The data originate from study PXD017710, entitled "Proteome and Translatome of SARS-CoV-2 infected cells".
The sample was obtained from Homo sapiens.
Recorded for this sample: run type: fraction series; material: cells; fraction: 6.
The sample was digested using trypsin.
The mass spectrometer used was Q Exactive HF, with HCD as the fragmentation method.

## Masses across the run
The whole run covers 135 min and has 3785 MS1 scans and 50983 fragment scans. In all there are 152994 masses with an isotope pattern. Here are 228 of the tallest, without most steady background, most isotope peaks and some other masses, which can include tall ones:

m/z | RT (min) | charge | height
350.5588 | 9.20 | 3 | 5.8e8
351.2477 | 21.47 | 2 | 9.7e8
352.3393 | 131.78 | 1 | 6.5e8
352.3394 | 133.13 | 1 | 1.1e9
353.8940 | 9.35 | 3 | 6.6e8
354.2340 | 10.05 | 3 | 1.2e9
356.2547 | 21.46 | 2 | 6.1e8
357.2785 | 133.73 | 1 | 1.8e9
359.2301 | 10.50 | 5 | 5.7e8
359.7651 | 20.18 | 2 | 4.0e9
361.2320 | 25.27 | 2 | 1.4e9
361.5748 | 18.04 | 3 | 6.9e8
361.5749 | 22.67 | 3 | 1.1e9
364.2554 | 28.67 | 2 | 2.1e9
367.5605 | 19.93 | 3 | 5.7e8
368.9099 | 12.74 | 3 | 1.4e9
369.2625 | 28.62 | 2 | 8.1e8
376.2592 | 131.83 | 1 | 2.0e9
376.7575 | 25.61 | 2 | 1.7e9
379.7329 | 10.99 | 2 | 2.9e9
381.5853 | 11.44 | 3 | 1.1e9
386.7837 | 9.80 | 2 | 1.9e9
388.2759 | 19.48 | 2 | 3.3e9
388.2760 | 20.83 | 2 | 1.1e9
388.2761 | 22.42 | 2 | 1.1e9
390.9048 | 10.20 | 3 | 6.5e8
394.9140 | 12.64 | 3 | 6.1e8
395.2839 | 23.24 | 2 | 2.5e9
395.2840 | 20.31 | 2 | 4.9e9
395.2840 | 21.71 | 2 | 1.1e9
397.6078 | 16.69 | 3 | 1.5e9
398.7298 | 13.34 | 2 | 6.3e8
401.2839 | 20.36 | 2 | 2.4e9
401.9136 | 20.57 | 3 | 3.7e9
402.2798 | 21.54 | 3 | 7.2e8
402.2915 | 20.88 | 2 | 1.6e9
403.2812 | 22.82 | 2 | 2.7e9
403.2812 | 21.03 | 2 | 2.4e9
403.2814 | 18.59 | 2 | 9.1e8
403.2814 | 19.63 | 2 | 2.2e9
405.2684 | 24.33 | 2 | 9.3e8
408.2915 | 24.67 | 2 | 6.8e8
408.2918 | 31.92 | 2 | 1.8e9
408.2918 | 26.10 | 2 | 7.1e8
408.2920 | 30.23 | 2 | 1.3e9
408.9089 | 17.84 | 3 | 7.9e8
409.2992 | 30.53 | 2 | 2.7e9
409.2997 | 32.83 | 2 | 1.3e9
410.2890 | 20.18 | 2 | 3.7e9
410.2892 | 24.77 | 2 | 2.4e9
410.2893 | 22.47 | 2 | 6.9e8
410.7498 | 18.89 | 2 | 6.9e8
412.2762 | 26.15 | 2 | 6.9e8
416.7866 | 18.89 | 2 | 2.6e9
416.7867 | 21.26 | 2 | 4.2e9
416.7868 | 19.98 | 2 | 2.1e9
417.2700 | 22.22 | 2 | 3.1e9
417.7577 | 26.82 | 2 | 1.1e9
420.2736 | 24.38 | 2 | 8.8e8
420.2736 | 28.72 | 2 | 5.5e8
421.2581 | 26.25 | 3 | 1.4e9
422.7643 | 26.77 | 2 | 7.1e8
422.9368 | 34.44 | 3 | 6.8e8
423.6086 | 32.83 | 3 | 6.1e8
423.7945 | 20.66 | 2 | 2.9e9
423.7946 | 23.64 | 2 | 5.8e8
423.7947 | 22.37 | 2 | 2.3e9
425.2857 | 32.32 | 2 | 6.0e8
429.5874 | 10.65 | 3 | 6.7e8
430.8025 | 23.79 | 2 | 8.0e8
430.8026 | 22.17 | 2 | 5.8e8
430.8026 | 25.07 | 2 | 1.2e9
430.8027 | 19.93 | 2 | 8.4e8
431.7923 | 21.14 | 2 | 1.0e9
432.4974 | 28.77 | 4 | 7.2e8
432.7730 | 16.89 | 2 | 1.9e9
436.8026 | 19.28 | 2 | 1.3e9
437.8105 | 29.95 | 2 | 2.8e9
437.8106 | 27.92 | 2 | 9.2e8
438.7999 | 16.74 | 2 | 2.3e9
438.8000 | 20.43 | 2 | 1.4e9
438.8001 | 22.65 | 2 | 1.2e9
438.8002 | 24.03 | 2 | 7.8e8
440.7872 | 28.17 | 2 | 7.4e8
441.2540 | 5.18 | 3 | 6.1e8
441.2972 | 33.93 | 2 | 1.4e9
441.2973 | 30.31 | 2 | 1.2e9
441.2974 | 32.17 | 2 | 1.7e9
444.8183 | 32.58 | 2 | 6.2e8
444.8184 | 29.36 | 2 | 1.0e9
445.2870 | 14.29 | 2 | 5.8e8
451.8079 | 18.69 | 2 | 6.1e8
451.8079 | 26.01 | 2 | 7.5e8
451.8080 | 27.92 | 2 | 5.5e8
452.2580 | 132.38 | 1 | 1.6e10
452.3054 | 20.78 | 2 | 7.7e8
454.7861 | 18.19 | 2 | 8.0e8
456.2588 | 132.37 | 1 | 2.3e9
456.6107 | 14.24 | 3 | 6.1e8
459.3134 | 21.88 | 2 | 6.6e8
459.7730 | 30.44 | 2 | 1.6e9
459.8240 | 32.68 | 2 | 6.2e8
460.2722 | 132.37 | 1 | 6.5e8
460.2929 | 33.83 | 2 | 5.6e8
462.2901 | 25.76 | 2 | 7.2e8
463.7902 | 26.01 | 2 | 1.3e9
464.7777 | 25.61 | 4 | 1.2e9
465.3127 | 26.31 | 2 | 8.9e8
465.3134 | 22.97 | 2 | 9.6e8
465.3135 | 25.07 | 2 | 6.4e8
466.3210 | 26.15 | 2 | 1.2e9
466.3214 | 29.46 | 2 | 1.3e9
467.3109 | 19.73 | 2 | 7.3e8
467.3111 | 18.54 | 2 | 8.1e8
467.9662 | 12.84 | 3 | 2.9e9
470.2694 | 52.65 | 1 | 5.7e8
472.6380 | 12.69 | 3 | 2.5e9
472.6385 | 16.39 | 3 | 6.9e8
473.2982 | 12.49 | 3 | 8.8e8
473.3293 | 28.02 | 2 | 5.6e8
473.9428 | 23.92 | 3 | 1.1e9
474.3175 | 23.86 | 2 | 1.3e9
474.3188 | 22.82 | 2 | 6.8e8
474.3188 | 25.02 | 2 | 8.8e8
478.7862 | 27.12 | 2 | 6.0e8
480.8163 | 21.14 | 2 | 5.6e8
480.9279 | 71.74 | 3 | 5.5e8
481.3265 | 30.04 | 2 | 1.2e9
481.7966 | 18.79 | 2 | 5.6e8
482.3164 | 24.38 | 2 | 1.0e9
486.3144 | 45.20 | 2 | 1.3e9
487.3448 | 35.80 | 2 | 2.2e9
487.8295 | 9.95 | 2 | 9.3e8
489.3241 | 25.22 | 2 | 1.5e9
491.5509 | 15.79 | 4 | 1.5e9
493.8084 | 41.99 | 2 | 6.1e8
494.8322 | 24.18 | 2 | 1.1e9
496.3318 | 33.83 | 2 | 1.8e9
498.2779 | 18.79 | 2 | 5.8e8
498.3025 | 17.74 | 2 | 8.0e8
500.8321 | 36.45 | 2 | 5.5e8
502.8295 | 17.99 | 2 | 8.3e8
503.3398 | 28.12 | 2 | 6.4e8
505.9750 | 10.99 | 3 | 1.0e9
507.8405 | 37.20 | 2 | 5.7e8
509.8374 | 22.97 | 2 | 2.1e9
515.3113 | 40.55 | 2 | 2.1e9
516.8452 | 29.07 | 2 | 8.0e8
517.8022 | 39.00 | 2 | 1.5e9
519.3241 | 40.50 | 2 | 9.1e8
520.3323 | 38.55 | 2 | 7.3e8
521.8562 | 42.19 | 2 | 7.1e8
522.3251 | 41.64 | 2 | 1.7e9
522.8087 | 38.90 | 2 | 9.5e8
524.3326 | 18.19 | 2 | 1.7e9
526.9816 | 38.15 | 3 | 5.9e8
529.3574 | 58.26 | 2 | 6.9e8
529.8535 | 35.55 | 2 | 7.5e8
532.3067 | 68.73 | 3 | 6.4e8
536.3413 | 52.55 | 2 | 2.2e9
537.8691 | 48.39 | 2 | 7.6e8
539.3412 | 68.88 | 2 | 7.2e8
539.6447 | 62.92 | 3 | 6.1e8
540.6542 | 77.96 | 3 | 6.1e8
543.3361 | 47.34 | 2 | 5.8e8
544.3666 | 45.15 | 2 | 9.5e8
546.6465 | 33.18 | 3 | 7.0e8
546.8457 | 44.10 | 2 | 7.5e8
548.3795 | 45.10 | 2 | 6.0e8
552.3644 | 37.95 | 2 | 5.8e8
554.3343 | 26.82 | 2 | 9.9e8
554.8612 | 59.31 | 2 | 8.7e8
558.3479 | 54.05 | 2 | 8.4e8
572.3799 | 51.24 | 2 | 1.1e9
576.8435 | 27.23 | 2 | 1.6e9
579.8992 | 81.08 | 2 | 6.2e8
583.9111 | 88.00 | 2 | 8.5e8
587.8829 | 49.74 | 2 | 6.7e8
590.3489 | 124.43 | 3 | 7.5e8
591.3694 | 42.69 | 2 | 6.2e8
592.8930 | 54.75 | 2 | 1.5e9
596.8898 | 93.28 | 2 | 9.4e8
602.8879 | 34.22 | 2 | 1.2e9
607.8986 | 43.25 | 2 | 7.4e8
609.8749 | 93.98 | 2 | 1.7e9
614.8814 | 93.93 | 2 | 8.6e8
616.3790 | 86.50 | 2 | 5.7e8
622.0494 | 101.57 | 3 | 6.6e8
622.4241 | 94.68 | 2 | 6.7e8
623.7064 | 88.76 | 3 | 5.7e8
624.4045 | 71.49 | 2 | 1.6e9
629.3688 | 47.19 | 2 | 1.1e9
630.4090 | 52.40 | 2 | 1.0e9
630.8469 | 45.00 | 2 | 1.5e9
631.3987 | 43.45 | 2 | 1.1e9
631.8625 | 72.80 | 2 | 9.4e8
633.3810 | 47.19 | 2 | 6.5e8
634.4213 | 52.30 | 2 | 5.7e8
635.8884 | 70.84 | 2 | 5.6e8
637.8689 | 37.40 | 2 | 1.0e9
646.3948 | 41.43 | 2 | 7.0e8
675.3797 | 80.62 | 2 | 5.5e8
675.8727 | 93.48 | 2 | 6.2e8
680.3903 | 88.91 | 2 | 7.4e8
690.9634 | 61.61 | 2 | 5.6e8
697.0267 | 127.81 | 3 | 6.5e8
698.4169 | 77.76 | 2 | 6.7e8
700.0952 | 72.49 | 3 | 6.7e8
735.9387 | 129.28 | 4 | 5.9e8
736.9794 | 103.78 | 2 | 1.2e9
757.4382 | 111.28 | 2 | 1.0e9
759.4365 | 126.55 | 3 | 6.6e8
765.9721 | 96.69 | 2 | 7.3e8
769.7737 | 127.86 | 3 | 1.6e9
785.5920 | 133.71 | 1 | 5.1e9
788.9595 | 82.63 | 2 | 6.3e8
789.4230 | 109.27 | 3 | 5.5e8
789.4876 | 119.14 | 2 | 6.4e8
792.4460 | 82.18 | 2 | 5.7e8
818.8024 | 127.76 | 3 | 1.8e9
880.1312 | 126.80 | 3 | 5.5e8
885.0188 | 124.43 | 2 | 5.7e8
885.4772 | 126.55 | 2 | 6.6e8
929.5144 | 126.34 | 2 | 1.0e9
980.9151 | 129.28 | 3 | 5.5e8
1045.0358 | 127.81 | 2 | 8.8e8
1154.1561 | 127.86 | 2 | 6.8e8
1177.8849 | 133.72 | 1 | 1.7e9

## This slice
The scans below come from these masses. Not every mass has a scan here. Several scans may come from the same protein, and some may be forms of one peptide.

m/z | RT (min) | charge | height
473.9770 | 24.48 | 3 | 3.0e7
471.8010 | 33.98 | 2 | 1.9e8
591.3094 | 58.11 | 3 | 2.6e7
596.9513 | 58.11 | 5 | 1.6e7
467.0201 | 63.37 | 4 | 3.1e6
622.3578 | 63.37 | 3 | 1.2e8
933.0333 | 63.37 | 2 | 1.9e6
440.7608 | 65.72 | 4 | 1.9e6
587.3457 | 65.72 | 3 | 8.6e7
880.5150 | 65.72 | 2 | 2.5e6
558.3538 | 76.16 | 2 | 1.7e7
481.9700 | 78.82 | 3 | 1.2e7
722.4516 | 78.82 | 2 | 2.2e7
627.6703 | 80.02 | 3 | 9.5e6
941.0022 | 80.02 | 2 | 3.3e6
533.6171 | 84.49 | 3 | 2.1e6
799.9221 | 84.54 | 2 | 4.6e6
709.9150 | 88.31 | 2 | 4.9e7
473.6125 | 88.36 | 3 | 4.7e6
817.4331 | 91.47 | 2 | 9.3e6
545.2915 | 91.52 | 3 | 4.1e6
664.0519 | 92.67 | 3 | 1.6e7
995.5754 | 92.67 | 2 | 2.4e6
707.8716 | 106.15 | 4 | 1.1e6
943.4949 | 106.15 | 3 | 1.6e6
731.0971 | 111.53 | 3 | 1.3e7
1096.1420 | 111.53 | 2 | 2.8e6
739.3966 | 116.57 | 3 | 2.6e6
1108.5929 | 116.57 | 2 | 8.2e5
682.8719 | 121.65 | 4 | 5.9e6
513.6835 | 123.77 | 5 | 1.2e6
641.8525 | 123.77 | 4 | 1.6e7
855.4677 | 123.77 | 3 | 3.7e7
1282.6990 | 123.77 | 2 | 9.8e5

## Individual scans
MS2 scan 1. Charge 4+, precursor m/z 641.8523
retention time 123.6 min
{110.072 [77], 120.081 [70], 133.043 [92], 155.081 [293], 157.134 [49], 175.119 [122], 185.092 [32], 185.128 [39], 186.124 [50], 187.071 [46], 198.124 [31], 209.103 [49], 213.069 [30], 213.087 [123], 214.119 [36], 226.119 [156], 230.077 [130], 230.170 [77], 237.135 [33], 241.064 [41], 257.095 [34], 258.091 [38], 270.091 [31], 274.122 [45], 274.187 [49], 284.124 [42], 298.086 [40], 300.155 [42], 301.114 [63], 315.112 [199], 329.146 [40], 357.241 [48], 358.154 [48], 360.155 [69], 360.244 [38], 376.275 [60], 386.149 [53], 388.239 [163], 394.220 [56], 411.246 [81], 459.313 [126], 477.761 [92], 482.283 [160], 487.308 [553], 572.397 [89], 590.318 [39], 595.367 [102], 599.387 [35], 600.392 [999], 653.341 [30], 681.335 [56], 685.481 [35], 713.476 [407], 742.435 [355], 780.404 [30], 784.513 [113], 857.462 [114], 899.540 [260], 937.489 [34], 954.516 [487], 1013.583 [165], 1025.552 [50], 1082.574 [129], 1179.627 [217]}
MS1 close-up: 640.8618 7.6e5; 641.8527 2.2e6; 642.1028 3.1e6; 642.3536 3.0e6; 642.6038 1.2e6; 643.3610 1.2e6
Ranking:
1. (tmt)-GTVLLADNVIC(cam)PGAPDFLAHVR	0.99
Protein: Catechol O-methyltransferase (COMT, P21964)
Annotated peaks: 110.072 immonium H, 120.081 immonium F, 133.043 immonium C(cam), 155.081 int. PG, 157.134 int. LA-CO, 175.119 y1, 185.092 int. PD-CO, 185.128 int. LA, 186.124 int. NV-CO, 187.071 int. AD, 209.103 int. AH, 213.087 int. PD, 214.119 int. NV, 226.119 int. PGA, 230.077 int. DN, 230.170 whole tag, 237.135 int. HV, 258.091 int. C(cam)P, 274.122 int. IC(cam), 274.187 y2, 284.124 int. APD, 300.155 int. LAD, 301.114 int. ADN, 315.112 int. C(cam)PG, 329.146 int. DNV, 360.155 int. PDF, 360.244 a2, 386.149 int. C(cam)PGA, 388.239 b2, 394.220 y3-NH3, 411.246 y3, 459.313 a3, 477.761 y8^2+, 482.283 y4, 487.308 b3, 572.397 a4, 590.318 y11^2+, 595.367 y5, 600.392 b4, 681.335 int. PDFLAH, 685.481 a5, 713.476 b5, 742.435 y6, 784.513 b6, 857.462 y7, 899.540 b7, 937.489 y8-NH3, 954.516 y8, 1013.583 b8, 1025.552 y9, 1082.574 y10, 1179.627 y11

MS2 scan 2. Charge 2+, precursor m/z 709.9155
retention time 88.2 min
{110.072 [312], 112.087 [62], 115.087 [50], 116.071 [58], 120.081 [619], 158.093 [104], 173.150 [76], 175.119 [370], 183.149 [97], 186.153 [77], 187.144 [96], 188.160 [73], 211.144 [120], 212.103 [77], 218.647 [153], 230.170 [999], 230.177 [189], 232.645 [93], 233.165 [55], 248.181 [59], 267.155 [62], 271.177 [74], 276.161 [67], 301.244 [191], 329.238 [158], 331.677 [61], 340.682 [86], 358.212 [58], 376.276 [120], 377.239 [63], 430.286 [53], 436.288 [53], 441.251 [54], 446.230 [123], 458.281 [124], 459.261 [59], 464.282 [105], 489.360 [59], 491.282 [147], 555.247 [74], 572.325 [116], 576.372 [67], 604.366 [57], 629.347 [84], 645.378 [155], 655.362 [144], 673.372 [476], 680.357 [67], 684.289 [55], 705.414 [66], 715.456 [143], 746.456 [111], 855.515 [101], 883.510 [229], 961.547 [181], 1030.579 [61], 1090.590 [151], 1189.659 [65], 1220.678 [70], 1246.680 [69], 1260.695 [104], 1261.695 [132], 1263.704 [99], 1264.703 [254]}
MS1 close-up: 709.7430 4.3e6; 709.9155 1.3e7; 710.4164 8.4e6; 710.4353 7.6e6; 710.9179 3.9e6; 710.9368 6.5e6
Ranking:
1. (tmt)-VEGGTPLFTLR	0.99
Protein: Dihydrolipoyllysine-residue succinyltransferase component of 2-oxoglutarate dehydrogenase complex, mitochondrial (DLST, P36957)
Annotated peaks: 112.087 immonium R-NH3, 120.081 immonium F, 158.093 y1-NH3, 175.119 y1, 230.170 whole tag, 271.177 y2-NH3, 301.244 a1, 329.238 b1, 358.212 int. PLF, 430.286 a2, 458.281 b2, 459.261 int. TPLF, 572.325 b4, 645.378 a5, 655.362 b5-H2O, 673.372 b5, 746.456 y6, 855.515 a7, 883.510 b7, 961.547 y9, 1030.579 b8, 1090.590 y10

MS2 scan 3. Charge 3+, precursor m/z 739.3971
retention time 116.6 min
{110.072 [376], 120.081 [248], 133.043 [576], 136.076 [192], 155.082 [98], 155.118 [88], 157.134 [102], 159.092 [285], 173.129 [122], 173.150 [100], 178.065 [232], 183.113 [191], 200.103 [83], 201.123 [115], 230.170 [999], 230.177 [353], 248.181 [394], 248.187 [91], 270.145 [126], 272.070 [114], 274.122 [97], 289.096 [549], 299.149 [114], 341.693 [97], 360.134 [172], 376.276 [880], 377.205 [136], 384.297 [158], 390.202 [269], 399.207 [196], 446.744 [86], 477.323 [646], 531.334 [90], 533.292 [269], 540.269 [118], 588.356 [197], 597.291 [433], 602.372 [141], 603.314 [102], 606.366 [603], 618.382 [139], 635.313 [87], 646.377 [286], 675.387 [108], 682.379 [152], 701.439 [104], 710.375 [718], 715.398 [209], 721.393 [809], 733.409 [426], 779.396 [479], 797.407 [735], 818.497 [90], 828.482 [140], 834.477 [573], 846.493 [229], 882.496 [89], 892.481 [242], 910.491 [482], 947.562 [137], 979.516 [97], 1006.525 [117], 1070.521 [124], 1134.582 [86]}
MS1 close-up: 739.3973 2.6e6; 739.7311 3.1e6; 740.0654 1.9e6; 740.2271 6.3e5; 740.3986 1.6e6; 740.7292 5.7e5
Ranking:
1. (tmt)-M(ox)YGISLC(cam)QAILDETK(tmt)	0.99
Protein: Annexin A1 (ANXA1, P04083)
Annotated peaks: 133.043 immonium C(cam), 136.076 immonium Y, 173.129 int. IS-CO, 183.113 int. IS-H2O, 200.103 int. QA, 201.123 int. IS, 230.170 whole tag, 274.122 int. LC(cam), 289.096 int. C(cam)Q, 360.134 int. C(cam)QA, 376.276 y1, 377.205 b1, 477.323 y2, 533.292 b3-CH4SO, 540.269 b2, 588.356 y3-H2O, 597.291 b3, 606.366 y3, 646.377 b4-CH4SO, 682.379 a4, 710.375 b4, 721.393 y4, 733.409 b5-CH4SO, 779.396 b5-H2O, 797.407 b5, 834.477 y5, 846.493 b6-CH4SO, 882.496 a6, 892.481 b6-H2O, 910.491 b6, 947.562 y6, 1006.525 b7-CH4SO, 1070.521 b7, 1134.582 b8-CH4SO

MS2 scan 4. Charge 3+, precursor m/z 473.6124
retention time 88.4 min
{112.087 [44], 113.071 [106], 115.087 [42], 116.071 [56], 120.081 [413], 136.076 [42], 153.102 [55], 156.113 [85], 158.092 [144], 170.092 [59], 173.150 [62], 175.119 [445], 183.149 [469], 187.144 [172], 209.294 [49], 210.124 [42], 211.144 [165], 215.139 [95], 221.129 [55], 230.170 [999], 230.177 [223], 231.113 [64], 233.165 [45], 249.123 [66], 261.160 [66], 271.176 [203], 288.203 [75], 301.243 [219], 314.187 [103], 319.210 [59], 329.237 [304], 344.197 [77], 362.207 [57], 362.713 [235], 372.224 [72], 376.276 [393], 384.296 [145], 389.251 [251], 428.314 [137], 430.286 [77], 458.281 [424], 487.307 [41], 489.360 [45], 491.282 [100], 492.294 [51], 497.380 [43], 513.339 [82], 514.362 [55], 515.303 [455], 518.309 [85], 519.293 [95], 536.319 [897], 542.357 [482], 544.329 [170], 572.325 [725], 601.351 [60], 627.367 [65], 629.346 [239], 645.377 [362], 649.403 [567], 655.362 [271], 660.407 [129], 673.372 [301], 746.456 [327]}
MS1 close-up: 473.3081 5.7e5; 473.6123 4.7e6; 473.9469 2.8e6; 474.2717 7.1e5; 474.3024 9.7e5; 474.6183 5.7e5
The same neutral mass as scan 2, at another charge and at about the same time. The peaks in common include that scan's b1, b2, b4, b5, y1 and y6.
Ranking:
1. (tmt)-VEGGTPLFTLR	0.99
Protein: Dihydrolipoyllysine-residue succinyltransferase component of 2-oxoglutarate dehydrogenase complex, mitochondrial (DLST, P36957)
Annotated peaks: 112.087 immonium R-NH3, 120.081 immonium F, 158.092 y1-NH3, 175.119 y1, 183.149 int. PL-CO, 187.144 int. TL-CO, 211.144 int. PL, 215.139 int. TL, 221.129 int. FT-CO, 230.170 whole tag, 231.113 int. FT-H2O, 233.165 int. LF-CO, 249.123 int. FT, 261.160 int. LF, 271.176 y2-NH3, 288.203 y2, 301.243 a1, 329.237 b1, 344.197 int. LFT-H2O, 362.207 int. LFT, 372.224 y3-NH3, 389.251 y3, 430.286 a2, 458.281 b2, 487.307 a3, 515.303 b3, 518.309 y4-H2O, 519.293 y4-NH3, 536.319 y4, 544.329 a4, 572.325 b4, 645.377 a5, 649.403 y5, 655.362 b5-H2O, 673.372 b5, 746.456 y6

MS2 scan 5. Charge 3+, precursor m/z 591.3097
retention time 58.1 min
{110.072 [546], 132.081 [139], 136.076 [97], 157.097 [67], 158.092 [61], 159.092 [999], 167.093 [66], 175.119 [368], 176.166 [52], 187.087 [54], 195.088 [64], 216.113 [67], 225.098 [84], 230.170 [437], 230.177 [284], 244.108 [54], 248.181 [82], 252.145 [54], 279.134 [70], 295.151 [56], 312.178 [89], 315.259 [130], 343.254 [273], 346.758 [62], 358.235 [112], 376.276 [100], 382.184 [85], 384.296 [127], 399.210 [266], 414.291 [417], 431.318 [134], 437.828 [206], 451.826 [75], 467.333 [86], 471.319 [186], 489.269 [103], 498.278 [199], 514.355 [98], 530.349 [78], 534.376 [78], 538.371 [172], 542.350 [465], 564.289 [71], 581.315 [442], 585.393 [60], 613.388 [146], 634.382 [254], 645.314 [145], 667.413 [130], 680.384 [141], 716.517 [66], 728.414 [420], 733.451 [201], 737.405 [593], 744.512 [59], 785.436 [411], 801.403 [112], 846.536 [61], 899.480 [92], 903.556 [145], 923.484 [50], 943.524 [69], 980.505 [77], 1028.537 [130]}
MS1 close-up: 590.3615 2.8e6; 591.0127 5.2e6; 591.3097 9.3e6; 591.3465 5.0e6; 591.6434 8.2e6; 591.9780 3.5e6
Ranking:
1. (tmt)-LAQAN(deam)GWGVM(ox)VSHR	0.99
Protein: Alpha-enolase (ENO1, P06733)
Annotated peaks: 110.072 immonium H, 157.097 int. GV, 158.092 y1-NH3, 159.092 immonium W, 175.119 y1, 216.113 int. GW-CO, 225.098 int. SH, 230.170 whole tag, 244.108 int. GW, 295.151 y2-NH3, 312.178 y2, 315.259 a1, 343.254 b1, 382.184 y3-NH3, 399.210 y3, 414.291 b2, 498.278 y4, 514.355 a3, 542.350 b3, 581.315 y5-CH4SO, 585.393 a4, 613.388 b4, 645.314 y5, 680.384 y6-CH4SO, 728.414 b5, 737.405 y7-CH4SO, 785.436 b6, 801.403 y7, 923.484 y8-CH4SO, 980.505 y9-CH4SO, 1028.537 b8

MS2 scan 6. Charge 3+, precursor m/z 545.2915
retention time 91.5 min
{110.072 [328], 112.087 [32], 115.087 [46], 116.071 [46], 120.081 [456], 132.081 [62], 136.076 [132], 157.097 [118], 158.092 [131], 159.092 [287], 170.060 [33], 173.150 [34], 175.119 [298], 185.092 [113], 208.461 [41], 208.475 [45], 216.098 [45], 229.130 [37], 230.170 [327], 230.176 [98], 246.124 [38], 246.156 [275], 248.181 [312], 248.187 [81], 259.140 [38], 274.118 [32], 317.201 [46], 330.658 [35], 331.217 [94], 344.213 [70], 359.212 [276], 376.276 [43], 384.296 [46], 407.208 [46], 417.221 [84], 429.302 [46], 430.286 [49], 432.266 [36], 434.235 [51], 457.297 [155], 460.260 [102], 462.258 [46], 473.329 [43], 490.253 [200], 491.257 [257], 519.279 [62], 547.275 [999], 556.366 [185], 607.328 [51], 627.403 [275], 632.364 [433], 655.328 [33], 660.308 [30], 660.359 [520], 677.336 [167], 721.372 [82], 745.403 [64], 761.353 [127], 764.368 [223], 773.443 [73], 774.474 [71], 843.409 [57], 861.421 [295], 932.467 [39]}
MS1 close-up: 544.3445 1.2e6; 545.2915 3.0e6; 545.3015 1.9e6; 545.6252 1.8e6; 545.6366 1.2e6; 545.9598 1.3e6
Ranking:
1. (tmt)-EMGIIPSWGGTTR	0.99
Protein: Ethylmalonyl-CoA decarboxylase (ECHDC1, Q9NTX5)
Annotated peaks: 112.087 immonium R-NH3, 157.097 int. PS-CO, 158.092 y1-NH3, 159.092 immonium W, 175.119 y1, 185.092 int. PS, 216.098 int. GGT, 230.170 whole tag, 246.124 int. SW-CO, 259.140 y2-NH3, 274.118 int. SW, 330.658 y6-NH3^2+, 331.217 a1, 359.212 b1, 434.235 y4, 462.258 a2, 490.253 b2, 491.257 y5, 519.279 a3, 547.275 b3, 632.364 a4, 660.308 y6-NH3, 660.359 b4, 677.336 y6, 764.368 y7, 773.443 b5, 843.409 y8-H2O, 861.421 y8
Likely co-fragmented peptide: (tmt)-NLVAFVSQEAGNR [z=3] - 417.221 y4, 457.297 b2, 556.366 b3, 627.403 b4, 761.353 y7, 774.474 b5

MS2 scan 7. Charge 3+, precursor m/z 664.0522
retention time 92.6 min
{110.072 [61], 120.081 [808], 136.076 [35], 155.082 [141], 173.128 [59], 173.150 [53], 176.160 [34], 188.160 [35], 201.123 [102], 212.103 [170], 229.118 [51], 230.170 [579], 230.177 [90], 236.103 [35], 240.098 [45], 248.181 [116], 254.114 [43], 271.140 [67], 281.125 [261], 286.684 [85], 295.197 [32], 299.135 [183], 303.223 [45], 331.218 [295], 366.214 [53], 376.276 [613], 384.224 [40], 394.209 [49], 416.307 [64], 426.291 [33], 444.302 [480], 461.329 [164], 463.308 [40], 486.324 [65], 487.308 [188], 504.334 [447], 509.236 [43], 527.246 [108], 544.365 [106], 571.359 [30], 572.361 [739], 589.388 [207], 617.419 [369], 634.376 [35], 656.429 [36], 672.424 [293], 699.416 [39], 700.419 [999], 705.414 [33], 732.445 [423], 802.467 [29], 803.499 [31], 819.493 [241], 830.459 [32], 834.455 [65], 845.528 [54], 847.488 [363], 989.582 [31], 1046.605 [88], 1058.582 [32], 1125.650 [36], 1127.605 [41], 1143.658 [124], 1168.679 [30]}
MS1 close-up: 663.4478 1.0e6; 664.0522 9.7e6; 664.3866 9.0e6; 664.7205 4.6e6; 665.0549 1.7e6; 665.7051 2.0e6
Ranking:
1. (tmt)-TLQQFPGGSIDLQK(tmt)	0.99
Protein: Ethylmalonyl-CoA decarboxylase (ECHDC1, Q9NTX5)
Annotated peaks: 120.081 immonium F, 155.082 int. PG, 173.128 int. SI-CO, 201.123 int. SI, 212.103 int. PGG, 229.118 int. ID, 230.170 whole tag, 299.135 int. PGGS, 303.223 a1, 331.218 b1, 376.276 y1, 416.307 a2, 426.291 b2-H2O, 444.302 b2, 486.324 y2-H2O, 487.308 y2-NH3, 504.334 y2, 527.246 int. PGGSID, 544.365 a3, 572.361 b3, 617.419 y3, 672.424 a4, 700.419 b4, 732.445 y4, 819.493 a5, 845.528 y5, 847.488 b5, 989.582 y7, 1046.605 y8, 1058.582 b8, 1125.650 y9-H2O, 1127.605 b9-H2O, 1143.658 y9

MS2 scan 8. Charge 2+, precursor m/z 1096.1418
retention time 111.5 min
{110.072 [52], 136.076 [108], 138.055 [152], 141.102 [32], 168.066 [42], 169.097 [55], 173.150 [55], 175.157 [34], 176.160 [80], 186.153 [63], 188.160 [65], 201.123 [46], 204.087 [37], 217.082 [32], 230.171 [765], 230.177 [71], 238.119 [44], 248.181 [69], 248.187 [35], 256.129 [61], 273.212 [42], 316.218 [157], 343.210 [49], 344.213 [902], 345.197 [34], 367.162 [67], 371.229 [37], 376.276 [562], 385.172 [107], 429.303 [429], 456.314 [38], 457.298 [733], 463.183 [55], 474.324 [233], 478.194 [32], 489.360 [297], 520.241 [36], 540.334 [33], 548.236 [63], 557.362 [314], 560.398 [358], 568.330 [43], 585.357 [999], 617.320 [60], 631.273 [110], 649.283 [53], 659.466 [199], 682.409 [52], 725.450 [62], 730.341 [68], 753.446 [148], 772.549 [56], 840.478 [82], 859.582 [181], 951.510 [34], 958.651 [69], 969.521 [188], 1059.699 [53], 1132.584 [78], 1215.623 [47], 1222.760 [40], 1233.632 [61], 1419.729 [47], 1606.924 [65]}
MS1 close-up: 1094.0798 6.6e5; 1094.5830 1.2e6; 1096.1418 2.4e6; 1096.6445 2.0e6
Ranking:
1. (tmt)-NLQPASEYTVSLVAIK(tmt)	0.99
Protein: Fibronectin (FN1, P02751)
Annotated peaks: 136.076 immonium Y, 141.102 int. PA-CO, 169.097 int. PA, 201.123 int. TV, 217.082 int. SE, 230.171 whole tag, 238.119 int. PAS-H2O, 256.129 int. PAS, 316.218 a1, 344.213 b1, 371.229 int. SLVA, 376.276 y1, 385.172 int. PASE, 429.303 a2, 457.298 b2, 489.360 y2, 548.236 int. PASEY, 557.362 a3, 560.398 y3, 568.330 b3-NH3, 585.357 b3, 649.283 int. PASEYT, 659.466 y4, 682.409 b4, 725.450 a5, 753.446 b5, 772.549 y5, 840.478 b6, 859.582 y6, 951.510 b7-H2O, 958.651 y7, 969.521 b7, 1059.699 y8, 1132.584 b8, 1215.623 b9-H2O, 1222.760 y9, 1233.632 b9, 1419.729 b11, 1606.924 y13

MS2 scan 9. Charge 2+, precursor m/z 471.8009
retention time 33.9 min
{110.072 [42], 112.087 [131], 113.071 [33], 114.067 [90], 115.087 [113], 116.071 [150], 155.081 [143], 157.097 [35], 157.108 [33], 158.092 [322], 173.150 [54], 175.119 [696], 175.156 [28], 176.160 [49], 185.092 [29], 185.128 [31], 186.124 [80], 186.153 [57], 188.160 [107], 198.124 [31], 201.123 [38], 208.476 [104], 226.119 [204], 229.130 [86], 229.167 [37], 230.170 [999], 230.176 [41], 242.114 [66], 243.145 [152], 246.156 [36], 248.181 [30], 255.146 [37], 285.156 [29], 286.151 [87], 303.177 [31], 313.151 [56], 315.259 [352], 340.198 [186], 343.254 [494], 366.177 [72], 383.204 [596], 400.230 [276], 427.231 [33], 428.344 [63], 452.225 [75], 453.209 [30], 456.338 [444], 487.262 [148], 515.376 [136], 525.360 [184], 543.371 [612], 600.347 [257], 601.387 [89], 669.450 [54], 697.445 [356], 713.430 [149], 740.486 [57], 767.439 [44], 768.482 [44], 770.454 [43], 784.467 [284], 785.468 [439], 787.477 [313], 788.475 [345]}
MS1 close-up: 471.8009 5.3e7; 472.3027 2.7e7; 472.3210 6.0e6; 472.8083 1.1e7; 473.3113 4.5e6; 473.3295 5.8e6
Ranking:
1. (tmt)-LLSPGAR	0.99
Protein: Catechol O-methyltransferase (COMT, P21964)
Annotated peaks: 112.087 immonium R-NH3, 155.081 int. PG, 157.097 int. SP-CO, 157.108 y1-H2O, 158.092 y1-NH3, 175.119 y1, 185.092 int. SP, 201.123 int. LS, 226.119 int. PGA, 229.130 y2-NH3, 230.170 whole tag, 242.114 int. SPG, 246.156 y2, 286.151 y3-NH3, 303.177 y3, 313.151 int. SPGA, 315.259 a1, 343.254 b1, 383.204 y4-NH3, 400.230 y4, 428.344 a2, 456.338 b2, 487.262 y5, 515.376 a3, 525.360 b3-H2O, 543.371 b3, 600.347 y6, 669.450 a5, 697.445 b5, 740.486 a6, 768.482 b6

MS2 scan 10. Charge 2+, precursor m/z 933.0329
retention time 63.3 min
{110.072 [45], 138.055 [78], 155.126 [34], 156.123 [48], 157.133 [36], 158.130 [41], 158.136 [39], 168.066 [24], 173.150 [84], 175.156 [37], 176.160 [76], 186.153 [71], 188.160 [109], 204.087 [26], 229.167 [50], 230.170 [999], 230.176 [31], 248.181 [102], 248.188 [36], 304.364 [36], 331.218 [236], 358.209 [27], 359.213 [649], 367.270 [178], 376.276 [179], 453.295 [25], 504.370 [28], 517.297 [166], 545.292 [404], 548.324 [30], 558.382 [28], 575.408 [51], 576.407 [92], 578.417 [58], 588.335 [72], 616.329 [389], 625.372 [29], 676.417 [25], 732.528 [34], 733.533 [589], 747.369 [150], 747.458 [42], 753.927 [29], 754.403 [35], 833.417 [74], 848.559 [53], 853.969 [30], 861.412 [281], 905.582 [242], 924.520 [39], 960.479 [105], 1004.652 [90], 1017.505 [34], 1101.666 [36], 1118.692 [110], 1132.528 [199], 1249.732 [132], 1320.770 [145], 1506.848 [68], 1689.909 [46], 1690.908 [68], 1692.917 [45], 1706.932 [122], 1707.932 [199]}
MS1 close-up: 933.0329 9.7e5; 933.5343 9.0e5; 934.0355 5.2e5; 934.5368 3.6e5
Ranking:
1. (tmt)-EWAMNVGDK(tmt)K(tmt)	0.99
Protein: Catechol O-methyltransferase (COMT, P21964)
Annotated peaks: 230.170 whole tag, 331.218 a1, 359.213 b1, 376.276 y1, 517.297 a2, 545.292 b2, 588.335 a3, 616.329 b3, 625.372 y7^2+, 733.533 y2, 747.369 b4, 753.927 y9^2+, 833.417 a5, 848.559 y3, 861.412 b5, 905.582 y4, 924.520 parent-NH3^2+, 960.479 b6, 1004.652 y5, 1017.505 b7, 1101.666 y6-NH3, 1118.692 y6, 1132.528 b8, 1249.732 y7, 1320.770 y8, 1506.848 y9

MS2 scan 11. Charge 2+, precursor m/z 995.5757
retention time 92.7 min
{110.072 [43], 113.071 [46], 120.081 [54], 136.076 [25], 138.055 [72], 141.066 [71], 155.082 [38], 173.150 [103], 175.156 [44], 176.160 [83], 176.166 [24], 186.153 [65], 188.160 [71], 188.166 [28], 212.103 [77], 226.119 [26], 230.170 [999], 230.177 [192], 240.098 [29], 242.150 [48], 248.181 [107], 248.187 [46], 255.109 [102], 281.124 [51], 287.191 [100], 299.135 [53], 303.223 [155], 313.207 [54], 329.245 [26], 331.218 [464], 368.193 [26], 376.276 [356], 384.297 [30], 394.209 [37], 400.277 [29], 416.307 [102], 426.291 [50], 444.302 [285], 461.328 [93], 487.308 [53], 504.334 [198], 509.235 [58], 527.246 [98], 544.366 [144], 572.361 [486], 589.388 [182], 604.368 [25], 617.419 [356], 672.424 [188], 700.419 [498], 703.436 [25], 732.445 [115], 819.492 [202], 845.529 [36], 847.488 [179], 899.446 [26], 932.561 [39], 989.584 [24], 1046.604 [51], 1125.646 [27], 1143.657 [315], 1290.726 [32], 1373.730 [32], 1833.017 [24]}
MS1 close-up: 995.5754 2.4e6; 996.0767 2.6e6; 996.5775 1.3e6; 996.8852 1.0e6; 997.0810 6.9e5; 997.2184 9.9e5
Same neutral mass as scan 7, at another charge and at about the same time. The peaks in common include that scan's y1, y2, y3, y4, y5, y7, y8 and y9.
Ranking:
1. (tmt)-TLQQFPGGSIDLQK(tmt)	0.99
Protein: Ethylmalonyl-CoA decarboxylase (ECHDC1, Q9NTX5)
Annotated peaks: 120.081 immonium F, 155.082 int. PG, 212.103 int. PGG, 230.170 whole tag, 242.150 int. LQ, 299.135 int. PGGS, 303.223 a1, 331.218 b1, 376.276 y1, 416.307 a2, 426.291 b2-H2O, 444.302 b2, 487.308 y2-NH3, 504.334 y2, 527.246 int. PGGSID, 544.366 a3, 572.361 b3, 617.419 y3, 672.424 a4, 700.419 b4, 732.445 y4, 819.492 a5, 845.529 y5, 847.488 b5, 932.561 y6, 989.584 y7, 1046.604 y8, 1125.646 y9-H2O, 1143.657 y9, 1290.726 y10, 1373.730 b11

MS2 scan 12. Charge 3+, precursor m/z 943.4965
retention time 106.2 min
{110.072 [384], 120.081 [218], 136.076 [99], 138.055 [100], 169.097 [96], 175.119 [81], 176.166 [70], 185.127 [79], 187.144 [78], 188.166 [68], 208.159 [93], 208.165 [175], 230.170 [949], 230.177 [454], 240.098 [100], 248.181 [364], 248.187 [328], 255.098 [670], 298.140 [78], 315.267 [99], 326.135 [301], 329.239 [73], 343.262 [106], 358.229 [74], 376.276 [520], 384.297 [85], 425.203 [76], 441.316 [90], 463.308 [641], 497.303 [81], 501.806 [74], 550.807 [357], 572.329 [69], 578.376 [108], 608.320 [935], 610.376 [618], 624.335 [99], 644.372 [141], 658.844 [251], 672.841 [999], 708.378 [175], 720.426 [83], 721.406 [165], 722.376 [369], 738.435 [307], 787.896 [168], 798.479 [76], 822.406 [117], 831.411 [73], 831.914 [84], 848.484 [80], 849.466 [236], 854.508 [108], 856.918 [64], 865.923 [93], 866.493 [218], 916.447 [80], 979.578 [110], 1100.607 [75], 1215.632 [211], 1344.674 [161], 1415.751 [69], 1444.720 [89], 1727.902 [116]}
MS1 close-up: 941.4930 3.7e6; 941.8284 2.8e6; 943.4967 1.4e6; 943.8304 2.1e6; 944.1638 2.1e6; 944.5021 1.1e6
Ranking:
1. (tmt)-QRFPLGGDDEVMSSTLQQFSK(tmt)	0.99
Protein: DCC-interacting protein 13-alpha (APPL1, Q9UKG1)
Annotated peaks: 120.081 immonium F, 230.170 whole tag, 358.229 b1, 376.276 y1, 463.308 y2, 497.303 b2-NH3, 550.807 b8^2+, 608.320 b9^2+, 610.376 y3, 644.372 b3-NH3, 672.841 b10^2+, 720.426 y4-H2O, 721.406 y4-NH3, 722.376 b11^2+, 738.435 y4, 787.896 b12^2+, 822.406 b13-H2O^2+, 831.411 b13^2+, 831.914 b13^2+ 13C, 848.484 y5-H2O, 849.466 y5-NH3, 854.508 b5-NH3, 865.923 b14-H2O^2+, 866.493 y5, 916.447 b15-H2O^2+, 979.578 y6, 1100.607 b8, 1215.632 b9, 1344.674 b10

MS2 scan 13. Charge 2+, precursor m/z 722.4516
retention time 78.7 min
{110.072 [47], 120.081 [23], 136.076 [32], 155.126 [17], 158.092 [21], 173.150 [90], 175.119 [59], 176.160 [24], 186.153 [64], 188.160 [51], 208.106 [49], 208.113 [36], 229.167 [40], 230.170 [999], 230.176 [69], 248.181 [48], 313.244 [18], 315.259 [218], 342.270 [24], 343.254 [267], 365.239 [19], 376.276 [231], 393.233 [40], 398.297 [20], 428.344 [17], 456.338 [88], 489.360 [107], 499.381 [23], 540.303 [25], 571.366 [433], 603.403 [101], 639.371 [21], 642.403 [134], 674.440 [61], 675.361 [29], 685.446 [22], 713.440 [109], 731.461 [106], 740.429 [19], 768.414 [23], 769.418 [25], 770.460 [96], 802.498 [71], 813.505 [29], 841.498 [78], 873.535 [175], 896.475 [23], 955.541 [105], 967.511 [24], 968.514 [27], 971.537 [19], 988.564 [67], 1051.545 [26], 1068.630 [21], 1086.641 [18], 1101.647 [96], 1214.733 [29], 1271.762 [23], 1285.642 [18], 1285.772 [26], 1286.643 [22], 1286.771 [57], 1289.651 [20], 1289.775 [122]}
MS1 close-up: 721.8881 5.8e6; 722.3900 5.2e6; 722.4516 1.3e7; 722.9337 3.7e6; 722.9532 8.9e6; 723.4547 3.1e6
Ranking:
1. (tmt)-ILDAAGANLK(tmt)	0.99
Protein: Glyoxylate reductase/hydroxypyruvate reductase (GRHPR, Q9UBQ7)
Annotated peaks: 230.170 whole tag, 315.259 a1, 343.254 b1, 376.276 y1, 428.344 a2, 456.338 b2, 489.360 y2, 571.366 b3, 603.403 y3, 642.403 b4, 674.440 y4, 685.446 a5, 713.440 b5, 731.461 y5, 770.460 b6, 802.498 y6, 813.505 a7, 841.498 b7, 873.535 y7, 955.541 b8, 971.537 y8-NH3, 988.564 y8, 1068.630 b9, 1101.647 y9
Likely co-fragmented peptide: (tmt)-YFVEAGAMAVR [z=2] - 175.119 y1, 540.303 b2, 639.371 b3, 675.361 y7, 768.414 b4, 896.475 b6, 967.511 b7

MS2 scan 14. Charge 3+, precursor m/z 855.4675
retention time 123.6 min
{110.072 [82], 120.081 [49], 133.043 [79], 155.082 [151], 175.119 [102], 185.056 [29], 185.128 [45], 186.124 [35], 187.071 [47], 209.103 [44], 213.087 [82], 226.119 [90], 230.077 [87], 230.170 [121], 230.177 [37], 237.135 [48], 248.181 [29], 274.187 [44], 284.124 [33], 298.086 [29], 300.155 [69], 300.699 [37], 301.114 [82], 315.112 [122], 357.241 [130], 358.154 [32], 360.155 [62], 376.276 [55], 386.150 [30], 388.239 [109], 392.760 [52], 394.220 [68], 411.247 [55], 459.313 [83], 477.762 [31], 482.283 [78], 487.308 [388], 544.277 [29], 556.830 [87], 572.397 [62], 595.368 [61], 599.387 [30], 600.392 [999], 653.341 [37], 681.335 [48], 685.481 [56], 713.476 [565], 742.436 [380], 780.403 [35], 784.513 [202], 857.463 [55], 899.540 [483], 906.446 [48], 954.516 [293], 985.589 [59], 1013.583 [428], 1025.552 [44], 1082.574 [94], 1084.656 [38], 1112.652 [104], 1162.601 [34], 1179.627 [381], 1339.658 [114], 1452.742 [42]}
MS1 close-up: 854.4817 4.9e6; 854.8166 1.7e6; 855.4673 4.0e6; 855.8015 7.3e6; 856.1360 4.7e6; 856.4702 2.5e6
Same neutral mass as scan 1, at another charge and at about the same time. Shared peaks include scan 1's y5, y6, y7, y8, y8^2+, y9, y10 and y11.
Ranking:
1. (tmt)-GTVLLADNVIC(cam)PGAPDFLAHVR	0.99
Protein: Catechol O-methyltransferase (COMT, P21964)
Annotated peaks: 110.072 immonium H, 120.081 immonium F, 133.043 immonium C(cam), 155.082 int. PG, 175.119 y1, 185.128 int. LA, 187.071 int. AD, 209.103 int. AH, 213.087 int. PD, 226.119 int. PGA, 230.077 int. DN, 230.170 whole tag, 237.135 int. HV, 274.187 y2, 284.124 int. APD, 300.155 int. LAD, 301.114 int. ADN, 315.112 int. C(cam)PG, 360.155 int. PDF, 386.150 int. C(cam)PGA, 388.239 b2, 394.220 y3-NH3, 411.247 y3, 459.313 a3, 477.762 y8^2+, 482.283 y4, 487.308 b3, 544.277 int. PDFLA, 572.397 a4, 595.368 y5, 600.392 b4, 681.335 int. PDFLAH, 685.481 a5, 713.476 b5, 742.436 y6, 784.513 b6, 857.463 y7, 899.540 b7, 954.516 y8, 985.589 a8, 1013.583 b8, 1025.552 y9, 1082.574 y10, 1084.656 a9, 1112.652 b9, 1162.601 y11-NH3, 1179.627 y11, 1339.658 y12, 1452.742 y13

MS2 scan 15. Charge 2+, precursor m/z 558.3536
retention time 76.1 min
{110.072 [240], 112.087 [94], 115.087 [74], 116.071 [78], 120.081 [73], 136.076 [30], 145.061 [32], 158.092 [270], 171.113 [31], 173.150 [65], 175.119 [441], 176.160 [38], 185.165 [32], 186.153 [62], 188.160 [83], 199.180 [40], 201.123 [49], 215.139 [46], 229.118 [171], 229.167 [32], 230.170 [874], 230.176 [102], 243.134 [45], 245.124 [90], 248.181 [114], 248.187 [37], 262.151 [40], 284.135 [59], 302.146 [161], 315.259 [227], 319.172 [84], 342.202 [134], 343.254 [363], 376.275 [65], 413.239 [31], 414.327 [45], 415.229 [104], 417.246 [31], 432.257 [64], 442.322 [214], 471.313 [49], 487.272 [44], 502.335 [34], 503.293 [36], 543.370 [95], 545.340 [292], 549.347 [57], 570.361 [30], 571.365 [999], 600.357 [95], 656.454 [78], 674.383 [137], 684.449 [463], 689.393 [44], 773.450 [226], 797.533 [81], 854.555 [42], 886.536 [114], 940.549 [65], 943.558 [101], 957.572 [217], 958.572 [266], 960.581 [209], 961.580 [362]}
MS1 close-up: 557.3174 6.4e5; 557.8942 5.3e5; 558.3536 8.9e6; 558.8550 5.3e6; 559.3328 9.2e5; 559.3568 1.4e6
Ranking:
1. (tmt)-LVEIIGSR	0.99
Protein: Ethylmalonyl-CoA decarboxylase (ECHDC1, Q9NTX5)
Annotated peaks: 112.087 immonium R-NH3, 145.061 int. GS, 158.092 y1-NH3, 171.113 int. IG, 175.119 y1, 201.123 int. VE-CO, 215.139 int. EI-CO, 229.118 int. VE, 230.170 whole tag, 243.134 int. EI, 245.124 y2-NH3, 262.151 y2, 302.146 y3-NH3, 315.259 a1, 319.172 y3, 342.202 int. VEI, 343.254 b1, 413.239 int. EIIG, 414.327 a2, 415.229 y4-NH3, 432.257 y4, 442.322 b2, 543.370 a3, 545.340 y5, 549.347 parent-H2O^2+, 571.365 b3, 656.454 a4, 674.383 y6, 684.449 b4, 773.450 y7, 797.533 b5, 854.555 b6

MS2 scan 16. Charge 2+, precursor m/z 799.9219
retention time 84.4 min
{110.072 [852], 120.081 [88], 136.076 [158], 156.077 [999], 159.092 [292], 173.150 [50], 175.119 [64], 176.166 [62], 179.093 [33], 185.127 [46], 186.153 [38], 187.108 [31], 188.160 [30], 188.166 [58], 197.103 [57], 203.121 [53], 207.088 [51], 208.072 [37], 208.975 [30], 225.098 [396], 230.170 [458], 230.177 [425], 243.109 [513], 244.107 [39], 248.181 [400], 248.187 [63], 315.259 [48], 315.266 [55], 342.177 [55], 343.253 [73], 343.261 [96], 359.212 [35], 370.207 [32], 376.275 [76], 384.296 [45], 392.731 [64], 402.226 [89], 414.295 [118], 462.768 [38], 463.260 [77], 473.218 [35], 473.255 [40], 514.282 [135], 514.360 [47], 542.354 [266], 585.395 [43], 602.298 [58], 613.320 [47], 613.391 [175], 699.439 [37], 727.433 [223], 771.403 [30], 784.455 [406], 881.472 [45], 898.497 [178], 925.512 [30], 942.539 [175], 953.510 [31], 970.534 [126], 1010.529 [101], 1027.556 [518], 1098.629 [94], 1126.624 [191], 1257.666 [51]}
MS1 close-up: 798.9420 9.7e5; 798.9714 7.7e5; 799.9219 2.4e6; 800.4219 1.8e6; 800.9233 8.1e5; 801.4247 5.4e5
Relative to scan 5, the neutral mass is about 173.08 Da lighter. Shared peaks include that scan's b1, b2, b3 and b4.
Ranking:
1. (tmt)-LAQANGWGVMVSH	0.99
Protein: Alpha-enolase (ENO1, P06733)
Annotated peaks: 110.072 immonium H, 156.077 y1, 159.092 immonium W, 187.108 int. VS, 225.098 y2-H2O, 230.170 whole tag, 243.109 y2, 244.107 int. GW, 315.259 a1, 342.177 y3, 343.253 b1, 414.295 b2, 473.218 y4, 514.360 a3, 542.354 b3, 585.395 a4, 613.391 b4, 699.439 a5, 727.433 b5, 784.455 b6, 942.539 a7, 953.510 b7-NH3, 970.534 b7, 1010.529 b8-NH3, 1027.556 b8, 1098.629 a9, 1126.624 b9, 1257.666 b10

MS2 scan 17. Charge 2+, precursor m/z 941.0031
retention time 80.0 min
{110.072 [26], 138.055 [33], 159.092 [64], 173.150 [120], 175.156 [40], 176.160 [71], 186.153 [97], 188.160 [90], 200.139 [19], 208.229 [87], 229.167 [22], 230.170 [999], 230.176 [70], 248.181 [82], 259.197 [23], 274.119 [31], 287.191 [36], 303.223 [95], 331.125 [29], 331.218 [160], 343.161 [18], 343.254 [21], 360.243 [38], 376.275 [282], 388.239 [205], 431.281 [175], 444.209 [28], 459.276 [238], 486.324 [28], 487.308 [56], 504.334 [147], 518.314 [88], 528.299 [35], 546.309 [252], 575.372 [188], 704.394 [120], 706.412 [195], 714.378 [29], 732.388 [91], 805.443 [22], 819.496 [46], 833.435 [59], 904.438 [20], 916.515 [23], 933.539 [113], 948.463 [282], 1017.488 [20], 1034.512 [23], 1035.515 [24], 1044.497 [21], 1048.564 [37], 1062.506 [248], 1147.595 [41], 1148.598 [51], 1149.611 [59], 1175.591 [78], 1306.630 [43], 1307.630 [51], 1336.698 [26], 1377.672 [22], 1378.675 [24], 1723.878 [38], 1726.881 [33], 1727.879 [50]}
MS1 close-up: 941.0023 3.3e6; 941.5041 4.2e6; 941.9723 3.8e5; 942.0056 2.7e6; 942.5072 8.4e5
Ranking:
1. (tmt)-TGASWTDNIMAQK(tmt)	0.99
Protein: Isoform C15orf38-AP3S2 of Arpin (ARPIN, Q7Z6K5-2) (or a close relative)
Annotated peaks: 159.092 immonium W, 230.170 whole tag, 274.119 int. SW, 303.223 a1, 331.125 int. TDN, 331.218 b1, 343.161 int. DNI, 360.243 a2, 376.275 y1, 388.239 b2, 431.281 a3, 444.209 int. TDNI, 459.276 b3, 486.324 y2-H2O, 487.308 y2-NH3, 504.334 y2, 518.314 a4, 528.299 b4-H2O, 546.309 b4, 575.372 y3, 704.394 a5, 706.412 y4, 714.378 b5-H2O, 732.388 b5, 805.443 a6, 819.496 y5, 833.435 b6, 916.515 y6-NH3, 933.539 y6, 948.463 b7, 1034.512 a8, 1035.515 a8 13C, 1044.497 b8-H2O, 1048.564 y7, 1062.506 b8, 1147.595 a9, 1148.598 a9 13C, 1149.611 y8, 1175.591 b9, 1306.630 b10, 1307.630 b10 13C, 1377.672 b11, 1378.675 b11 13C

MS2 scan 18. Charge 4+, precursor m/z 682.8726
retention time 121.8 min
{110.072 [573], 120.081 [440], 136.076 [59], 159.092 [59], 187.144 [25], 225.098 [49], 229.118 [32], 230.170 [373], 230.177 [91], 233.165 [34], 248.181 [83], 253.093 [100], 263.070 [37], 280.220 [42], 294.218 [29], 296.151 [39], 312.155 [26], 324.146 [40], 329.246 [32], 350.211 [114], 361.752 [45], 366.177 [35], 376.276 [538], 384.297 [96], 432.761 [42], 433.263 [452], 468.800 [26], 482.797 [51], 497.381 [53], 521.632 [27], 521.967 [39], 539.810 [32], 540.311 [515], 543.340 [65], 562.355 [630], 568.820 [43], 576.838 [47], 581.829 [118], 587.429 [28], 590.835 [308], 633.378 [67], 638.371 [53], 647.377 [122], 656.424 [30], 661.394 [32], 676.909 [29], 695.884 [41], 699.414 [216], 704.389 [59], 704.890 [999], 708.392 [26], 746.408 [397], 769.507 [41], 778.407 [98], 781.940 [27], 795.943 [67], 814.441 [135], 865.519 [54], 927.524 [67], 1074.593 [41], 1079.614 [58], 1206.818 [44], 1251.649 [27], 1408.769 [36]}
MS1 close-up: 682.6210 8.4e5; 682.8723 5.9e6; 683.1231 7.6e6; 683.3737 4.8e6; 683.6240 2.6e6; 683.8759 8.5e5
Ranking:
1. (tmt)-K(tmt)YDVDTLDM(ox)VFLDHWK(tmt)	0.99
Protein: Catechol O-methyltransferase (COMT, P21964)
Annotated peaks: 110.072 immonium H, 120.081 immonium F, 136.076 immonium Y, 159.092 immonium W, 225.098 int. DH-CO, 229.118 int. LD, 230.170 whole tag, 253.093 int. DH, 263.070 int. DM(ox), 294.218 b1^2+, 296.151 int. HW-CO, 324.146 int. HW, 350.211 y3^2+, 366.177 int. LDH, 376.276 y1, 433.263 b3^2+, 482.797 b4^2+, 540.311 b5^2+, 562.355 y2, 581.829 b6-H2O^2+, 587.429 b1, 590.835 b6^2+, 638.371 b7-H2O^2+, 647.377 b7^2+, 695.884 b8-H2O^2+, 699.414 y3, 704.890 b8^2+, 778.407 b9^2+, 814.441 y4, 865.519 b3, 927.524 y5, 1074.593 y6, 1079.614 b5, 1408.769 b8

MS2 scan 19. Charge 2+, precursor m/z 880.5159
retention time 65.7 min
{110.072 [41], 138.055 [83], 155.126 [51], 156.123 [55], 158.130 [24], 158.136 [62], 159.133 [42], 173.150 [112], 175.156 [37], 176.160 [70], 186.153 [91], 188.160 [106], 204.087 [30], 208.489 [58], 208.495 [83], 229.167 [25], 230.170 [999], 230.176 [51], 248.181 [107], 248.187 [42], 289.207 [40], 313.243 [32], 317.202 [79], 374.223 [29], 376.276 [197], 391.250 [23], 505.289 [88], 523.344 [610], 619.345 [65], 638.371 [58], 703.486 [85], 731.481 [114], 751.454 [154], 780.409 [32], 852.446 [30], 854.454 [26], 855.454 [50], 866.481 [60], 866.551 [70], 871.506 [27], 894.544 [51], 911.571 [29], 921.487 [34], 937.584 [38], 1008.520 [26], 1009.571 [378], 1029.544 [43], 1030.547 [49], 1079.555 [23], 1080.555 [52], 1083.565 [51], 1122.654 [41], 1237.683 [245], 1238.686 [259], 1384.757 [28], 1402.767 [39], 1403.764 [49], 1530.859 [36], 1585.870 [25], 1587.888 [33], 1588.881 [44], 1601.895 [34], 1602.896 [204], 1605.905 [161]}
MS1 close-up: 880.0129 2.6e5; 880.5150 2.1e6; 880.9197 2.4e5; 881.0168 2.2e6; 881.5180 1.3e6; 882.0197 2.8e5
Ranking:
1. (tmt)-SGK(tmt)YDLDFK(tmt)	0.99
Protein: Alpha-enolase (ENO1, P06733)
Annotated peaks: 230.170 whole tag, 289.207 a1, 317.202 b1, 374.223 b2, 376.276 y1, 505.289 b5^2+, 523.344 y2, 619.345 b7^2+, 638.371 y3, 703.486 a3, 731.481 b3, 751.454 y4, 866.481 y5, 866.551 a4, 871.506 parent-H2O^2+, 894.544 b4, 1009.571 b5, 1029.544 y6, 1030.547 y6 13C, 1122.654 b6, 1237.683 b7, 1238.686 b7 13C, 1384.757 b8

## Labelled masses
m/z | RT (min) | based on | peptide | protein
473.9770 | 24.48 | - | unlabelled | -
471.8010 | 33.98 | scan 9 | (tmt)-LLSPGAR | COMT
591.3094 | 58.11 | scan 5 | (tmt)-LAQAN(deam)GWGVM(ox)VSHR | ENO1
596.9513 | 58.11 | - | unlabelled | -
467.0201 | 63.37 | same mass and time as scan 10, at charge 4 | (tmt)-EWAMNVGDK(tmt)K(tmt) | COMT
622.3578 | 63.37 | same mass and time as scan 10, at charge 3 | (tmt)-EWAMNVGDK(tmt)K(tmt) | COMT
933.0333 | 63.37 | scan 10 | (tmt)-EWAMNVGDK(tmt)K(tmt) | COMT
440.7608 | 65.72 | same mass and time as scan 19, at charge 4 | (tmt)-SGK(tmt)YDLDFK(tmt) | ENO1
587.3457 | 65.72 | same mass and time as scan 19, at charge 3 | (tmt)-SGK(tmt)YDLDFK(tmt) | ENO1
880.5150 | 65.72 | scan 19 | (tmt)-SGK(tmt)YDLDFK(tmt) | ENO1
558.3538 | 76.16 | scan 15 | (tmt)-LVEIIGSR | ECHDC1
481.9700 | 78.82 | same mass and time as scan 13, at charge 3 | (tmt)-ILDAAGANLK(tmt) | GRHPR
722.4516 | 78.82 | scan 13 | (tmt)-ILDAAGANLK(tmt) | GRHPR
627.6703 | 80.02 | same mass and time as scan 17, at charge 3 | (tmt)-TGASWTDNIMAQK(tmt) | ARPIN (or a close relative)
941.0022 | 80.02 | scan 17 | (tmt)-TGASWTDNIMAQK(tmt) | ARPIN (or a close relative)
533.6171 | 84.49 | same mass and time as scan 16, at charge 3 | (tmt)-LAQANGWGVMVSH | ENO1
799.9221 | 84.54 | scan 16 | (tmt)-LAQANGWGVMVSH | ENO1
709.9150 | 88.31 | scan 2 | (tmt)-VEGGTPLFTLR | DLST
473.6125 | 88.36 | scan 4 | (tmt)-VEGGTPLFTLR | DLST
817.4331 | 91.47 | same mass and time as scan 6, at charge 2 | (tmt)-EMGIIPSWGGTTR | ECHDC1
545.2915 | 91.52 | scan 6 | (tmt)-EMGIIPSWGGTTR | ECHDC1
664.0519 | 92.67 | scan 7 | (tmt)-TLQQFPGGSIDLQK(tmt) | ECHDC1
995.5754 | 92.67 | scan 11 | (tmt)-TLQQFPGGSIDLQK(tmt) | ECHDC1
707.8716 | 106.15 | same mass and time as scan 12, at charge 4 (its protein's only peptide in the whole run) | (tmt)-QRFPLGGDDEVMSSTLQQFSK(tmt) | APPL1 (rests on one peptide)
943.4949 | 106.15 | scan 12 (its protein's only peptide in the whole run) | (tmt)-QRFPLGGDDEVMSSTLQQFSK(tmt) | APPL1 (rests on one peptide)
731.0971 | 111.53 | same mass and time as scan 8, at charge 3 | (tmt)-NLQPASEYTVSLVAIK(tmt) | FN1
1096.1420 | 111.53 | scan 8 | (tmt)-NLQPASEYTVSLVAIK(tmt) | FN1
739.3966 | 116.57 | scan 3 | (tmt)-M(ox)YGISLC(cam)QAILDETK(tmt) | ANXA1
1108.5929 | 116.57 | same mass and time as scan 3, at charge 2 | (tmt)-M(ox)YGISLC(cam)QAILDETK(tmt) | ANXA1
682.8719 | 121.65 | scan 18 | (tmt)-K(tmt)YDVDTLDM(ox)VFLDHWK(tmt) | COMT
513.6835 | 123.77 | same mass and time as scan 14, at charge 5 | (tmt)-GTVLLADNVIC(cam)PGAPDFLAHVR | COMT
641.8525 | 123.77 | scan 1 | (tmt)-GTVLLADNVIC(cam)PGAPDFLAHVR | COMT
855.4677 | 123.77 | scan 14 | (tmt)-GTVLLADNVIC(cam)PGAPDFLAHVR | COMT
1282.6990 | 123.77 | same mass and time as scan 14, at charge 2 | (tmt)-GTVLLADNVIC(cam)PGAPDFLAHVR | COMT

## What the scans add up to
- Scans 1, 9, 10, 14 and 18: 4 peptides of Catechol O-methyltransferase (COMT, P21964). These scans cover residues 87-96, 129-135, 179-194 and 213-234 of its 271 residues.
- Scans 5, 16 and 19: 3 peptides of Alpha-enolase (ENO1, P06733). These scans cover residues 254-262 and 359-372 of its 434 residues.
- Scans 6, 7, 11 and 15: 3 peptides of Ethylmalonyl-CoA decarboxylase (ECHDC1, Q9NTX5). These scans cover residues 46-59 and 186-206 of its 307 residues.